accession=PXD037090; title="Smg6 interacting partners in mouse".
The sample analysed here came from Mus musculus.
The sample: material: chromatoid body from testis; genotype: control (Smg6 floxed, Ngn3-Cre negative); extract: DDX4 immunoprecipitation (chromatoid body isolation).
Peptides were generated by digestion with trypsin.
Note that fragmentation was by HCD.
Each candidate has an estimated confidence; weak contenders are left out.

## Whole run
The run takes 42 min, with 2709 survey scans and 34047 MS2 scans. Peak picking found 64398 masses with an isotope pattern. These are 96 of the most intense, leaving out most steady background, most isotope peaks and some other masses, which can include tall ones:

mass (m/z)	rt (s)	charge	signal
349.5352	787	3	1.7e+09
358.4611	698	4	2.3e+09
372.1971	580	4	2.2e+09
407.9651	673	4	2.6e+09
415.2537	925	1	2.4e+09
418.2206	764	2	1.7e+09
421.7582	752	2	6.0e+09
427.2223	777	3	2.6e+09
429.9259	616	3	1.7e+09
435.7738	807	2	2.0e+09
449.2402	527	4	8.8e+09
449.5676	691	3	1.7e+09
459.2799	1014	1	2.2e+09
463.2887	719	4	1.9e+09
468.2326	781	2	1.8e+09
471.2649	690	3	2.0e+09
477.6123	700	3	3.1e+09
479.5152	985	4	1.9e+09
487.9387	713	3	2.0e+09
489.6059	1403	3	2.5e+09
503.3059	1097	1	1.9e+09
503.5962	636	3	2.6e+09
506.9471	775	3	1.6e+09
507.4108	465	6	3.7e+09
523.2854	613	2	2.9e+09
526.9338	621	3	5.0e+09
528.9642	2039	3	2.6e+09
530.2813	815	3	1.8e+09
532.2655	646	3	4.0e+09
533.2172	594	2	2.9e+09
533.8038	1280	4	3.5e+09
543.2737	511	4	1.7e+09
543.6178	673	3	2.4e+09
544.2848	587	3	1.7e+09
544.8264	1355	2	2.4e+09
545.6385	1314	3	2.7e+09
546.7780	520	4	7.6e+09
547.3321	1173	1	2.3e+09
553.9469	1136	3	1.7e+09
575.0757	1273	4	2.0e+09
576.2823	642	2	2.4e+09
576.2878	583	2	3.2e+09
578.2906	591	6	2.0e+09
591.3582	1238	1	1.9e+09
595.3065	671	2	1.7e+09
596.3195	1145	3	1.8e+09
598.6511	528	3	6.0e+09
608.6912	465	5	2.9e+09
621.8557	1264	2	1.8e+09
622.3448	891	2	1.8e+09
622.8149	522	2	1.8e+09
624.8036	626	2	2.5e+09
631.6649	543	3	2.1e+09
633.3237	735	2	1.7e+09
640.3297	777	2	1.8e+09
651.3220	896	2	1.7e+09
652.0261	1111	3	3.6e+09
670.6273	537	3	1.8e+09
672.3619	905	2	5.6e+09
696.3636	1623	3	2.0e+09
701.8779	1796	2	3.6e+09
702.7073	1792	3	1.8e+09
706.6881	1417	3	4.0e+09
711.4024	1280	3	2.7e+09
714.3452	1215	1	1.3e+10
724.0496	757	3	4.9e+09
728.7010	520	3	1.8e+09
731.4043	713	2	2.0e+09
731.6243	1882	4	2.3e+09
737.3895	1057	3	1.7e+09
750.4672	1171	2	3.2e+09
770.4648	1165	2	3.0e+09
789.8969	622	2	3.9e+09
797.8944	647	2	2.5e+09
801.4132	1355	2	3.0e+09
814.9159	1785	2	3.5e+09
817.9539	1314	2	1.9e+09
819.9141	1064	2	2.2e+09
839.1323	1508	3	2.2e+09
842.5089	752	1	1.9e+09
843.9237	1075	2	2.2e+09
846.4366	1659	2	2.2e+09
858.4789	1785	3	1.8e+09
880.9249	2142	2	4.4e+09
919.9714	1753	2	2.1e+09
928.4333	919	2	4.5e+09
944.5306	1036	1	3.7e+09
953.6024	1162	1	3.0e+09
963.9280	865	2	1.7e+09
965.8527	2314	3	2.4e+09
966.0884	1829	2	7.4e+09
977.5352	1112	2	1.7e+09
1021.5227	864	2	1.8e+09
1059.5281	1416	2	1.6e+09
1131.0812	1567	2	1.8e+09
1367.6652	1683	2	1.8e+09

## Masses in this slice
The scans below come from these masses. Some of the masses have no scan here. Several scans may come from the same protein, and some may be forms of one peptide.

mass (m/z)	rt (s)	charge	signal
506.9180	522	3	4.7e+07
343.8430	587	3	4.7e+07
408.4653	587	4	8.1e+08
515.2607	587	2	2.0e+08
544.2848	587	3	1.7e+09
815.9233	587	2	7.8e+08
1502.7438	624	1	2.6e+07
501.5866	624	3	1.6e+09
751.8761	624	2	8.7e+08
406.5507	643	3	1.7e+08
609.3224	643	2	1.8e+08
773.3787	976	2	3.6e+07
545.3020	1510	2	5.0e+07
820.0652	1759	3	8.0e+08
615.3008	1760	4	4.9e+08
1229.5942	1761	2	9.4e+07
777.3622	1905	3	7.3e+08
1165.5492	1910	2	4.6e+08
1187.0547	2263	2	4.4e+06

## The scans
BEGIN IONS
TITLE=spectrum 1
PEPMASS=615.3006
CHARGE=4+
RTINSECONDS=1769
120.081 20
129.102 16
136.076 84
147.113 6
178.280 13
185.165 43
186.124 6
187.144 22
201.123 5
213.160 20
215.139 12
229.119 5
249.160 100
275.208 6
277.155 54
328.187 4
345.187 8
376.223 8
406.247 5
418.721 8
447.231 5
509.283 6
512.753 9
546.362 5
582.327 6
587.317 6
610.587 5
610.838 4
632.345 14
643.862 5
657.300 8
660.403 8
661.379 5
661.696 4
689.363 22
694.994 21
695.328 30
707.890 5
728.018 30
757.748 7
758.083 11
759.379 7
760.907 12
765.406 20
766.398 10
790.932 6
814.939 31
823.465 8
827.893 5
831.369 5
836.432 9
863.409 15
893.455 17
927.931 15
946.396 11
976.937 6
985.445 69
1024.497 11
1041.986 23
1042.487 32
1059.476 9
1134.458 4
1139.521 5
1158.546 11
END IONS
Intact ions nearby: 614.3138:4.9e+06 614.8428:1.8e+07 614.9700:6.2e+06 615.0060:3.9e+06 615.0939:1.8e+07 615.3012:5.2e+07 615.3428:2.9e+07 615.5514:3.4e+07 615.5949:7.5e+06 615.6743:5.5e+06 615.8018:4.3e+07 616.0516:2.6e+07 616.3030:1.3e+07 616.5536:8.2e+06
Annotated peaks: 249.160 (a2), 136.076 (imm Y), 985.445 (y17++), 277.155 (b2), 185.165 (LV-CO internal), 1042.487 (y18++ M+1), 728.018 (y19+++), 695.328 (y18+++ M+1), 1041.986 (y18++), 689.363 (y6), 694.994 (y18+++), 120.081 (imm F), 213.160 (LV internal), 893.455 (y8), 129.102 (y1-H2O), 927.931 (y16++), 863.409 (y15++), 632.345 (y5), 1024.497 (y9), 512.753 (y9++), 836.432 (y7), 345.187 (y6++), 418.721 (y7++), 376.223 (b3), 657.300 (y17+++), 147.113 (y1), 976.937 (y17-NH3++), 275.208 (y2), 447.231 (y8++), 827.893 (y14++), 229.119 (LD internal), 1139.521 (y10), 406.247 (y3), 201.123 (LD-CO internal), 328.187 (VLD internal)
Best candidate: YLVLDEADRMLDMGFGPEMKK
How sure: 99%

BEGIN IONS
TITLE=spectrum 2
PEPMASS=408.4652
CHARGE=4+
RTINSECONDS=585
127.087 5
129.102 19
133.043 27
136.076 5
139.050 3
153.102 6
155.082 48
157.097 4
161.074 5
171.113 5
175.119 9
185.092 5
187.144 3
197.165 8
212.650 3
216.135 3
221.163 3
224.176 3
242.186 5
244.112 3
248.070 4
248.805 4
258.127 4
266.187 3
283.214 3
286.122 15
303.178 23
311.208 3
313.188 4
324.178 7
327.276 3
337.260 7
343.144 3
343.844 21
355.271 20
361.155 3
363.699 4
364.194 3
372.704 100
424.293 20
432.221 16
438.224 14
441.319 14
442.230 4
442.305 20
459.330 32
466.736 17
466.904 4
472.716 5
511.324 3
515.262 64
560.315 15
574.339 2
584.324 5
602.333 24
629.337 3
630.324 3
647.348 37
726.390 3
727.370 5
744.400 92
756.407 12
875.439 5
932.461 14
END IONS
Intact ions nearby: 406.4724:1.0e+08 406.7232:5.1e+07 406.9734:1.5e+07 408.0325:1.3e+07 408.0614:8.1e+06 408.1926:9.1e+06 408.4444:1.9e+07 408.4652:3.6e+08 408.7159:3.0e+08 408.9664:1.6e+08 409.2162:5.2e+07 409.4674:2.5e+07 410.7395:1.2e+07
Annotated peaks: 372.704 (y6++), 744.400 (y6), 515.262 (y9++), 155.082 (PG internal), 647.348 (y5), 133.043 (imm C(cam)), 602.333 (b5), 303.178 (y2), 343.844 (y9+++), 424.293 (b4-H2O), 442.305 (b4), 355.271 (b3), 466.736 (y8++), 432.221 (y3), 286.122 (PGM internal), 560.315 (y4), 438.224 (y7++), 932.461 (y8), 756.407 (b7), 175.119 (y1), 337.260 (b3-H2O), 324.178 (y5++), 242.186 (b2), 727.370 (y6-NH3), 185.092 (PS internal), 875.439 (y7), 127.087 (PG-CO internal), 584.324 (b5-H2O), 248.805 (y6+++), 248.070 (SC[Carbamidomethyl] internal), 363.699 (y6-H2O++), 157.097 (PS-CO internal), 313.188 (PSK internal), 442.230 (PSKE internal), 212.650 (b4-H2O++), 364.194 (y6-NH3++), 224.176 (b2-H2O), 343.144 (ISC[Carbamidomethyl]-H2O internal), 216.135 (SK internal), 327.276 (a3), 726.390 (y6-H2O), 629.337 (y5-H2O), 630.324 (y5-NH3), 361.155 (ISC[Carbamidomethyl] internal), 574.339 (a5)
Best candidate: KLISC[Carbamidomethyl]PGMPSKEQR
How sure: 99%

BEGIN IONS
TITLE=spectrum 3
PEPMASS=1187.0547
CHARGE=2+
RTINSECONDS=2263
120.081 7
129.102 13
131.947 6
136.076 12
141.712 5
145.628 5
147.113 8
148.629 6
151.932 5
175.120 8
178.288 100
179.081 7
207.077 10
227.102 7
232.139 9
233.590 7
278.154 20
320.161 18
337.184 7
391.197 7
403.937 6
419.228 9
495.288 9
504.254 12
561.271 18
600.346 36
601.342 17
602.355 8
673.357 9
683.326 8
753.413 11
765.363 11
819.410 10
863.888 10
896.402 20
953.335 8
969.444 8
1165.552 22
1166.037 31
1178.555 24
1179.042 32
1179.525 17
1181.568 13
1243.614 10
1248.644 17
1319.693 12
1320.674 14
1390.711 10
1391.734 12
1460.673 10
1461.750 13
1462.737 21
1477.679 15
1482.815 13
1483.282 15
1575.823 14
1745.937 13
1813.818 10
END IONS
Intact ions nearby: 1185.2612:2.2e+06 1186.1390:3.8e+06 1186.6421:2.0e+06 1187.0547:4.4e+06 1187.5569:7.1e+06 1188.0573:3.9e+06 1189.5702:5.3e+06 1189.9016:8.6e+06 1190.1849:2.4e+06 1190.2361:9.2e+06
Annotated peaks: 278.154 (y2), 896.402 (y8), 561.271 (y5), 320.161 (b2), 129.102 (y1-H2O), 136.076 (imm Y), 504.254 (y4), 765.363 (y7), 1460.673 (b12-NH3), 863.888 (y15++), 207.077 (b1), 419.228 (b3), 147.113 (y1), 179.081 (a1), 120.081 (imm F)
Best candidate: [Carbamyl]-YLVLDEADRMLDMGFGPEMK
How sure: 85%
Alternatives: anything else, probability 15%

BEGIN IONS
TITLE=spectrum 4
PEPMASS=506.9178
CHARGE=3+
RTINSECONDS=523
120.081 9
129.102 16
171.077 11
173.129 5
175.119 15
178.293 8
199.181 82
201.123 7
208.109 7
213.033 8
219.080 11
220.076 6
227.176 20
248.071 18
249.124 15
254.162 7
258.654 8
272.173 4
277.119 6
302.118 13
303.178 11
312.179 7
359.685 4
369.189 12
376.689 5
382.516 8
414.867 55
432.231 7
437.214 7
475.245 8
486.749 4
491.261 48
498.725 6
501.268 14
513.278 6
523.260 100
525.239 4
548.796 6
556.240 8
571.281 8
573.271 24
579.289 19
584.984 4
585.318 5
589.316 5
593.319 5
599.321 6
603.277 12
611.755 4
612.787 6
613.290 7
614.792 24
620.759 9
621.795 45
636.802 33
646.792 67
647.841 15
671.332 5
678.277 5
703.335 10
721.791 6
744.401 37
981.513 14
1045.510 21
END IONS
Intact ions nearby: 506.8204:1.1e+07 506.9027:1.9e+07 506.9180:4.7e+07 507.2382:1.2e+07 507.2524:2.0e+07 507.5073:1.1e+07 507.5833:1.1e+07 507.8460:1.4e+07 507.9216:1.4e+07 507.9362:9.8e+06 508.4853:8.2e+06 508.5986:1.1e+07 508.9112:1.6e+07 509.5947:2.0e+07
Against scan 2, the neutral mass is about 112.10 Da lighter. Recurring here: that scan's y1, y2 and y6.
Annotated peaks: 523.260 (y9++), 199.181 (a2), 646.792 (y11++), 491.261 (y9-CH4SO++), 744.401 (y6), 614.792 (y11-CH4SO++), 1045.510 (y9), 227.176 (b2), 175.119 (y1), 981.513 (y9-CH4SO), 302.118 (PGM[Oxidation] internal), 603.277 (y10++), 303.178 (y2), 703.335 (y12++), 437.214 (y7-H2O++), 671.332 (y12-CH4SO++)
Best candidate: LISC[Carbamidomethyl]PGM[Oxidation]PSKEQR
How sure: 95%

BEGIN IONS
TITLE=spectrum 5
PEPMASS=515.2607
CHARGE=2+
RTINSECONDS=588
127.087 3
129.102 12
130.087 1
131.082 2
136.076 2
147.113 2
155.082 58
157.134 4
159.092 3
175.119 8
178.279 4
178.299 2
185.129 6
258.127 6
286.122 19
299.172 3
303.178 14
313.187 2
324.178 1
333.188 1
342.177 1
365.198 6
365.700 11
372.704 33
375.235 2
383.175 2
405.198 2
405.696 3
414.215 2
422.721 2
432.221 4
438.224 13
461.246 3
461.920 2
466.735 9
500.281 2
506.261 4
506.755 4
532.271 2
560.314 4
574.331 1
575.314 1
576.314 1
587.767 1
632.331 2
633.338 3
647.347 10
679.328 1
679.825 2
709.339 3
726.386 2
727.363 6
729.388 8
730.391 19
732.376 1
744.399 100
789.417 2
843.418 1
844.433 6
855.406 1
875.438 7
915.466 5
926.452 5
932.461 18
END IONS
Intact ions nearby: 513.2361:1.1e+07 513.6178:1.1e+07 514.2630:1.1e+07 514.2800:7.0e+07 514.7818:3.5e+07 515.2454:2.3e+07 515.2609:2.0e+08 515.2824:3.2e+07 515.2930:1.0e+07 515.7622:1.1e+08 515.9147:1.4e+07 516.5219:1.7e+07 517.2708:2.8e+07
Relative to scan 2, the neutral mass is about 601.32 Da lighter. The two peak together, so the shorter may have broken off the longer in the ion source. The peaks in common include that scan's y5, y5++, y6, y6++, y7, y7++, y8 and y8++. Shifted by that mass: that scan's b7 to 155.082 (b2 here).
Annotated peaks: 744.399 (y6), 155.082 (b2), 372.704 (y6++), 286.122 (b3), 932.461 (y8), 303.178 (y2), 438.224 (y7++), 647.347 (y5), 466.735 (y8++), 175.119 (y1), 875.438 (y7), 258.127 (a3), 506.261 (precursor-H2O++), 432.221 (y3), 560.314 (y4), 127.087 (a2), 709.339 (b7-H2O), 313.187 (PSK internal), 414.215 (y3-H2O), 726.386 (y6-H2O), 383.175 (b4), 324.178 (y5++), 855.406 (b8)
Best candidate: PGMPSKEQR
How sure: 99%

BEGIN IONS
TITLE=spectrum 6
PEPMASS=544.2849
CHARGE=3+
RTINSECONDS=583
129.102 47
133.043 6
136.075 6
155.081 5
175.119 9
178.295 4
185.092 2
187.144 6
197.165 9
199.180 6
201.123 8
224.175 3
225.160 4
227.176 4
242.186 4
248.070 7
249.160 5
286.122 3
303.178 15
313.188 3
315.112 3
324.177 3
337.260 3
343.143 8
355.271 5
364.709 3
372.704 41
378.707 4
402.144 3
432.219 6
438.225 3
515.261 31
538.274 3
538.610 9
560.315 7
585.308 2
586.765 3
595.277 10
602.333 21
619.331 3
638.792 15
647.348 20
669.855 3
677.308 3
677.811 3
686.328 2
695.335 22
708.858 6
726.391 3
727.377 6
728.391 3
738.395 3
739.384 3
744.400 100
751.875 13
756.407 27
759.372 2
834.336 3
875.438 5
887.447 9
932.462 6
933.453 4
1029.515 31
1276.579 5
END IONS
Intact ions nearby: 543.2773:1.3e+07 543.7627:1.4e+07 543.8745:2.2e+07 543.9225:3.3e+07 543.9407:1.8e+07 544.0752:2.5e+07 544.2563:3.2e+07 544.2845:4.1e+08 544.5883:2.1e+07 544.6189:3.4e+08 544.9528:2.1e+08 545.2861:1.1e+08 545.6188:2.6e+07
The same neutral mass as scan 2, in a different charge state and at about the same time. The peaks in common include that scan's y5, y5++, y6, y6++, y7, y7++, y8 and y9++.
Annotated peaks: 744.400 (y6), 372.704 (y6++), 515.261 (y9++), 1029.515 (y9), 756.407 (b7), 695.335 (y12++), 602.333 (b5), 647.348 (y5), 303.178 (y2), 638.792 (y11++), 751.875 (y13++), 595.277 (y10++), 175.119 (y1), 538.610 (precursor-NH3+++), 887.447 (b8), 201.123 (IS internal), 560.315 (y4), 248.070 (SC[Carbamidomethyl] internal), 932.462 (y8), 432.219 (y3), 133.043 (imm C(cam)), 199.180 (LI-CO internal), 727.377 (y6-NH3), 355.271 (b3), 875.438 (y7), 1276.579 (y11), 155.081 (PG internal), 242.186 (b2), 225.160 (b2-NH3), 378.707 (b7++), 227.176 (LI internal), 224.175 (b2-H2O), 726.391 (y6-H2O), 739.384 (b7-NH3), 286.122 (PGM internal), 402.144 (SC[Carbamidomethyl]PG internal), 315.112 (C[Carbamidomethyl]PG internal), 337.260 (b3-H2O), 738.395 (b7-H2O), 438.225 (y7++), 313.188 (PSK internal), 324.177 (y5++), 586.765 (y10-NH3++), 585.308 (b5-NH3), 686.328 (y12-H2O++), 185.092 (PS internal)
Best candidate: KLISC[Carbamidomethyl]PGMPSKEQR
How sure: 99%

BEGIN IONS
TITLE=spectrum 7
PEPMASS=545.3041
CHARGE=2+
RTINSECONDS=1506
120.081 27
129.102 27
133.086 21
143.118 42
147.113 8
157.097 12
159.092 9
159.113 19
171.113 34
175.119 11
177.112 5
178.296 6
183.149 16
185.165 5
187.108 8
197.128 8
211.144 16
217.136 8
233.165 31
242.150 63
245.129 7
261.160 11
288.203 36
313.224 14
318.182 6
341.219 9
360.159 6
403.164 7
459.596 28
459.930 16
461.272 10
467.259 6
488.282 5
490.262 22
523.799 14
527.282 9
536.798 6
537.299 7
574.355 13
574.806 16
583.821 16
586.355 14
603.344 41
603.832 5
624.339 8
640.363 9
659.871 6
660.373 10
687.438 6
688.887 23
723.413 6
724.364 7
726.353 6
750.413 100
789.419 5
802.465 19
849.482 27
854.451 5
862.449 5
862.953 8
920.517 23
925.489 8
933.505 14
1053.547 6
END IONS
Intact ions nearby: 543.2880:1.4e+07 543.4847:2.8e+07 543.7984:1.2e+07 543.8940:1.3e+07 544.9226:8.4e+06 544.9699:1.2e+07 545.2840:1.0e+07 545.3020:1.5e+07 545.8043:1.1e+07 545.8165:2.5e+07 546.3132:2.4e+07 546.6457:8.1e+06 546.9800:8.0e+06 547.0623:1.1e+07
Annotated peaks: 129.102 (a1), 802.465 (y7), 933.505 (y8), 574.355 (y5), 157.097 (b1), 461.272 (y4), 147.113 (y1), 403.164 (b3), 467.259 (y8++), 687.438 (y6)
Best candidate: [Carbamyl]-LMDIIGKEK
How sure: 40%
Alternatives: anything else, probability 60%

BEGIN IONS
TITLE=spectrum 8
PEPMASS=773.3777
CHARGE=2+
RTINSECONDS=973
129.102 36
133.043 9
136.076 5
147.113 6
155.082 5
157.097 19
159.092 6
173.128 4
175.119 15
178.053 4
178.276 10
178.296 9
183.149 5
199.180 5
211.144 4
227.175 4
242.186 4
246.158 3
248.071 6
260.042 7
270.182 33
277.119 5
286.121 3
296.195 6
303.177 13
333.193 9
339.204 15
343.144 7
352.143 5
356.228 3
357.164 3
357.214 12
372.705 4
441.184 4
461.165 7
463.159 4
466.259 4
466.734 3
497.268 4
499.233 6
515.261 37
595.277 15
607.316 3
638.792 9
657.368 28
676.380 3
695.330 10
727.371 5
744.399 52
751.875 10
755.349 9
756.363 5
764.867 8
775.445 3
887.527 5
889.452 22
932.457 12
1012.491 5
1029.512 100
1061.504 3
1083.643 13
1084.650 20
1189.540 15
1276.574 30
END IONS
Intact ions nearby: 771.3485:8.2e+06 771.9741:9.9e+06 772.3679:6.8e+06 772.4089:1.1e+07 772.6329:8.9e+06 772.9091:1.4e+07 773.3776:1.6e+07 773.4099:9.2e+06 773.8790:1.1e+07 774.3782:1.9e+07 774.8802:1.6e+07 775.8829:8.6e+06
Relative to scan 4, the neutral mass is about 27.01 Da heavier. Recurring here: scan 4's y1, y2 and y6.
Annotated peaks: 1029.512 (y9), 744.399 (y6), 515.261 (y9++), 129.102 (a1), 270.182 (b2), 1276.574 (y11), 157.097 (b1), 1189.540 (y10), 175.119 (y1), 339.204 (b3-H2O), 595.277 (y10++), 303.177 (y2), 932.457 (y8), 357.214 (b3), 695.330 (y12++), 638.792 (y11++), 133.043 (imm C(cam)), 764.867 (precursor-NH3++), 499.233 (b4-H2O), 248.071 (SC[Carbamidomethyl] internal), 727.371 (y6-NH3), 155.082 (PG internal), 1012.491 (y9-NH3), 372.705 (y6++), 242.186 (a2), 466.734 (y8++), 286.121 (PGM internal)
Best candidate: [Carbamyl]-LISC[Carbamidomethyl]PGMPSKEQR
How sure: 90%

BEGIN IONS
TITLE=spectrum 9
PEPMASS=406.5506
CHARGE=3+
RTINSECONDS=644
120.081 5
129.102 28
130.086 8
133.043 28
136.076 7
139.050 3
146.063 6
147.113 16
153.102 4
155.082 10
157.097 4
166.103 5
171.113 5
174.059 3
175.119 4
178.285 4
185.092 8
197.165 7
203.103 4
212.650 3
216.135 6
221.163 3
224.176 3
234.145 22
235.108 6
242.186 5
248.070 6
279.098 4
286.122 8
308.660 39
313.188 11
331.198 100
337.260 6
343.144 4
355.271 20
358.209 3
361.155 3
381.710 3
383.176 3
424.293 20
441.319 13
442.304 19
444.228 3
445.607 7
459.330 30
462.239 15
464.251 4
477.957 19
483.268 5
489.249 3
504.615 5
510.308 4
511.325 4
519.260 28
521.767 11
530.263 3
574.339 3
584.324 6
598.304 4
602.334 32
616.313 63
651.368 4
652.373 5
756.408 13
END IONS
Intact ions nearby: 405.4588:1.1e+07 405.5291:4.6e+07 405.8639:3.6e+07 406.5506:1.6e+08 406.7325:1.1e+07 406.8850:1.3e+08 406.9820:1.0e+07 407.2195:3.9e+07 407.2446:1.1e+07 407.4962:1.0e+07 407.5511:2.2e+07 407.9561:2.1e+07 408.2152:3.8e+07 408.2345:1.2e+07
Against scan 2, the neutral mass is about 413.20 Da lighter. The peaks in common include that scan's b2, b3, b4, b5 and b7. Moved by the same mass, divided by the ion's charge: scan 2's y4 to 147.113 (y1 here), y5 to 234.145 (y2 here), y6 to 331.198 (y3 here), y6++ to 166.103 (y3++ here), y7 to 462.239 (y4 here).
Annotated peaks: 331.198 (y3), 616.313 (y6), 308.660 (y6++), 602.334 (b5), 129.102 (y1-H2O), 519.260 (y5), 133.043 (imm C(cam)), 234.145 (y2), 424.293 (b4-H2O), 355.271 (b3), 442.304 (b4), 147.113 (y1), 462.239 (y4), 756.408 (b7), 313.188 (y3-H2O), 155.082 (PG internal), 130.086 (y1-NH3), 185.092 (PS internal), 286.122 (PGM internal), 216.135 (y2-H2O), 584.324 (b5-H2O), 248.070 (SC[Carbamidomethyl] internal), 337.260 (b3-H2O), 242.186 (b2), 166.103 (y3++), 157.097 (y3-H2O++), 598.304 (y6-H2O), 343.144 (ISC[Carbamidomethyl]-H2O internal), 361.155 (ISC[Carbamidomethyl] internal), 444.228 (b8++), 383.176 (PGMP internal), 224.176 (b2-H2O), 212.650 (b4-H2O++), 574.339 (a5)
Best candidate: KLISC[Carbamidomethyl]PGMPSK
How sure: 99%

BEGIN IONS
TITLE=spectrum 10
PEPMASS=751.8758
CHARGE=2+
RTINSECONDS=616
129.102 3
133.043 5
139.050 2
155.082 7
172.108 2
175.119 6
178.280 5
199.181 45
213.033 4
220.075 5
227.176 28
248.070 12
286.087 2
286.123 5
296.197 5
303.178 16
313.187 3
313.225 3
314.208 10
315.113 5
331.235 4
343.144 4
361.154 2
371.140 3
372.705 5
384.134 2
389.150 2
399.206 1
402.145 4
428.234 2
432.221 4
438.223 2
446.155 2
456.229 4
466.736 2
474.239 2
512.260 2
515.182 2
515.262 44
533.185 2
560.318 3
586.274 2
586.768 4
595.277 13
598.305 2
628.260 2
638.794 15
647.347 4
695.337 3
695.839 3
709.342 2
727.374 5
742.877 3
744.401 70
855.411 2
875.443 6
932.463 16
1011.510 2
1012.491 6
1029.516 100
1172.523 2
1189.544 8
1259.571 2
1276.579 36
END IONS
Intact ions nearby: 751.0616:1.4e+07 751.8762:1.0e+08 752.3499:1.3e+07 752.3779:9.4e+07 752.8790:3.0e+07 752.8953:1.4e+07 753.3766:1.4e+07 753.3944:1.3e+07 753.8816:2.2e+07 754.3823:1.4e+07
Against scan 4, this peptide measures about 15.99 Da lighter. Recurring here: scan 4's b2, y1, y2 and y6. Moved by the same mass, divided by the ion's charge: that scan's y9 to 1029.516, y9++ to 515.262, y10++ to 595.277, y11++ to 638.794, y12++ to 695.337.
Annotated peaks: 1029.516 (y9), 744.401 (y6), 199.181 (a2), 515.262 (y9++), 1276.579 (y11), 227.176 (b2), 303.178 (y2), 932.463 (y8), 638.794 (y11++), 595.277 (y10++), 248.070 (SC[Carbamidomethyl] internal), 314.208 (b3), 1189.544 (y10), 155.082 (PG internal), 875.443 (y7), 175.119 (y1), 1012.491 (y9-NH3), 727.374 (y6-NH3), 296.197 (b3-H2O), 220.075 (SC[Carbamidomethyl]-CO internal), 315.113 (C[Carbamidomethyl]PG internal), 133.043 (imm C(cam)), 286.123 (PGM internal), 372.705 (y6++), 586.768 (y10-NH3++), 647.347 (y5), 432.221 (y3), 456.229 (b4-H2O), 343.144 (ISC[Carbamidomethyl]-H2O internal), 402.145 (SC[Carbamidomethyl]PG internal), 313.187 (PSK internal), 742.877 (precursor-H2O++), 695.839 (y12++ M+1), 695.337 (y12++), 560.318 (y4), 586.274 (y10-H2O++), 474.239 (b4), 446.155 (C[Carbamidomethyl]PGM internal), 361.154 (ISC[Carbamidomethyl] internal), 438.223 (y7++), 466.736 (y8++), 598.305 (PGMPSK internal), 1011.510 (y9-H2O), 1172.523 (y10-NH3)
Best candidate: LISC[Carbamidomethyl]PGMPSKEQR
How sure: 99%

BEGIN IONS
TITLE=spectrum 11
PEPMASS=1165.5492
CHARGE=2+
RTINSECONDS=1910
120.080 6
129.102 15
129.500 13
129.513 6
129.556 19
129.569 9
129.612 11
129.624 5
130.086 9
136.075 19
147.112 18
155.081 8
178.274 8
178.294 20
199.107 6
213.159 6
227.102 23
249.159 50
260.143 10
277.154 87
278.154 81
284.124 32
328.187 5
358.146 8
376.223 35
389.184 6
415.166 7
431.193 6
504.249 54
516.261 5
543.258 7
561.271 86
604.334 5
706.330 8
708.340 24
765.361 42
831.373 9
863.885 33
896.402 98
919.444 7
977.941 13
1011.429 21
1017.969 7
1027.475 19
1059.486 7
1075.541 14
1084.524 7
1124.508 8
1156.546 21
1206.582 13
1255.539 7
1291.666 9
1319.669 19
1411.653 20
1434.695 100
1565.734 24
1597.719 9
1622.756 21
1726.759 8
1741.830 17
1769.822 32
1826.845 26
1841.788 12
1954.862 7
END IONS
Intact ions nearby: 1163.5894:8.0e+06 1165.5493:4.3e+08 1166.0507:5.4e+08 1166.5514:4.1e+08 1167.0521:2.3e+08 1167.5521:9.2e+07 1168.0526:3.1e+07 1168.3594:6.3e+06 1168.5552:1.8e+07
Compared with scan 3, this peptide measures about 43.01 Da lighter. Recurring here: scan 3's y1, y2, y4, y5, y7, y8 and y15++. Shifted by that mass: that scan's b2 to 277.154, b3 to 376.223.
Annotated peaks: 1434.695 (b12), 896.402 (y8), 277.154 (b2), 561.271 (y5), 278.154 (y2), 504.249 (y4), 249.159 (a2), 765.361 (y7), 376.223 (b3), 863.885 (y15++), 284.124 (GPE internal), 1769.822 (b15), 1826.845 (b16), 1565.734 (b13), 708.340 (y6), 227.102 (PE internal), 1156.546 (precursor-H2O++), 1622.756 (b14), 1011.429 (y9), 1411.653 (y12), 1319.669 (b11), 1027.475 (y18++), 136.075 (imm Y), 147.112 (y1), 1741.830 (a15), 129.102 (y1-H2O), 1075.541 (b9), 1206.582 (b10), 977.941 (y17++), 1841.788 (y16), 260.143 (y2-H2O), 1597.719 (y14), 1291.666 (a11), 130.086 (y1-NH3), 706.330 (y12++), 1726.759 (y15), 1124.508 (y10), 358.146 (PEM internal), 155.081 (GP internal), 919.444 (b8), 1017.969 (b18-H2O++), 1954.862 (y17), 415.166 (GPEM internal), 543.258 (y5-H2O), 431.193 (FGPE internal), 120.080 (imm F), 389.184 (y3-H2O), 199.107 (PE-CO internal), 213.159 (LV internal), 516.261 (DRML internal), 328.187 (VLD internal), 604.334 (b5)
Best candidate: YLVLDEADRMLDMGFGPEMK
How sure: 99%

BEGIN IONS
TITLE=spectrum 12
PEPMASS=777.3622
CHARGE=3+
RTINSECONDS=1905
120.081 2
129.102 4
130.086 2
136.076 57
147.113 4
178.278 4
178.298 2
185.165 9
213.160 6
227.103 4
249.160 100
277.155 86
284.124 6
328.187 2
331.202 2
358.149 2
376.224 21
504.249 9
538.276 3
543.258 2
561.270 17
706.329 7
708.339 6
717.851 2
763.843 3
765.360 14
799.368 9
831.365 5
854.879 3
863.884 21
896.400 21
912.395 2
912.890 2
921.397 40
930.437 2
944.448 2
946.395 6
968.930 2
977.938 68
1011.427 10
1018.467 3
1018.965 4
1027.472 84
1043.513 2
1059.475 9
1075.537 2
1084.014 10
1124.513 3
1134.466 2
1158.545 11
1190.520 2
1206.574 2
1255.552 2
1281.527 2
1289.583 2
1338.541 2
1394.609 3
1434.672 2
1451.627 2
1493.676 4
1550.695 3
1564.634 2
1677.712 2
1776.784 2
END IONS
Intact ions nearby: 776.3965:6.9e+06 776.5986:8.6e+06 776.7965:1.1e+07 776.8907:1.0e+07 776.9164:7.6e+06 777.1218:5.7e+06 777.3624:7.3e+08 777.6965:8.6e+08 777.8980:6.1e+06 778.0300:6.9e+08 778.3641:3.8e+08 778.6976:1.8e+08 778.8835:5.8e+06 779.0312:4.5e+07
Same neutral mass as scan 11, in a different charge state and at about the same time. Shared peaks include that scan's y7, y8, y9, y10, y12++, y15++, y17++ and y18++.
Annotated peaks: 249.160 (a2), 277.155 (b2), 1027.472 (y18++), 977.938 (y17++), 136.076 (imm Y), 921.397 (y16++), 376.224 (b3), 863.884 (y15++), 896.400 (y8), 561.270 (y5), 765.360 (y7), 1084.014 (y19++), 1011.427 (y9), 504.249 (y4), 799.368 (y14++), 185.165 (LV-CO internal), 706.329 (y12++), 708.339 (y6), 213.160 (LV internal), 284.124 (GPE internal), 147.113 (y1), 1018.965 (y18-NH3++), 129.102 (y1-H2O), 227.103 (PE internal), 1124.513 (y10), 854.879 (y15-H2O++), 763.843 (y13++), 1018.467 (b18-NH3++), 538.276 (b9++), 120.081 (imm F), 543.258 (y5-H2O), 912.890 (y16-NH3++), 1206.574 (b10), 968.930 (y17-H2O++), 130.086 (y1-NH3), 1075.537 (b9), 912.395 (y16-H2O++), 1255.552 (y11), 328.187 (VLD internal), 717.851 (b12++)
Best candidate: YLVLDEADRMLDMGFGPEMK
How sure: 90%

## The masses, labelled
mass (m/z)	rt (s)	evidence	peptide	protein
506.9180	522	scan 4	LISC[Carbamidomethyl]PGM[Oxidation]PSKEQR	Ddx4
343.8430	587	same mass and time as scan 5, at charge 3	PGMPSKEQR	Ddx4
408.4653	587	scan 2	KLISC[Carbamidomethyl]PGMPSKEQR	Ddx4
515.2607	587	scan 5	PGMPSKEQR	Ddx4
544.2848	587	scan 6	KLISC[Carbamidomethyl]PGMPSKEQR	Ddx4
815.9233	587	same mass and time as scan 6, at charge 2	KLISC[Carbamidomethyl]PGMPSKEQR	Ddx4
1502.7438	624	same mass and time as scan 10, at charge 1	LISC[Carbamidomethyl]PGMPSKEQR	Ddx4
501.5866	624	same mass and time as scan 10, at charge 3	LISC[Carbamidomethyl]PGMPSKEQR	Ddx4
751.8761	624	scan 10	LISC[Carbamidomethyl]PGMPSKEQR	Ddx4
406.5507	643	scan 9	KLISC[Carbamidomethyl]PGMPSK	Ddx4
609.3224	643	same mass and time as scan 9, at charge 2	KLISC[Carbamidomethyl]PGMPSK	Ddx4
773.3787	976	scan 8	[Carbamyl]-LISC[Carbamidomethyl]PGMPSKEQR	Ddx4
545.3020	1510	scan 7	[Carbamyl]-LMDIIGKEK (only a guess)	Ddx4, if the peptide is right
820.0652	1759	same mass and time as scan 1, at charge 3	YLVLDEADRMLDMGFGPEMKK	Ddx4
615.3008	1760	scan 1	YLVLDEADRMLDMGFGPEMKK	Ddx4
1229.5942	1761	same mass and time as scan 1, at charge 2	YLVLDEADRMLDMGFGPEMKK	Ddx4
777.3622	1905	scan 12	YLVLDEADRMLDMGFGPEMK	Ddx4
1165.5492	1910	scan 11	YLVLDEADRMLDMGFGPEMK	Ddx4
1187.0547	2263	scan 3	[Carbamyl]-YLVLDEADRMLDMGFGPEMK	Ddx4

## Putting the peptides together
- Scans 1, 2, 3, 4, 5, 6, 8, 9, 10, 11 and 12: 6 peptides of ATP-dependent RNA helicase DDX4 (Ddx4, Q61496). These scans cover residues 415-448 of its 702 residues. Scan 7 may belong here too.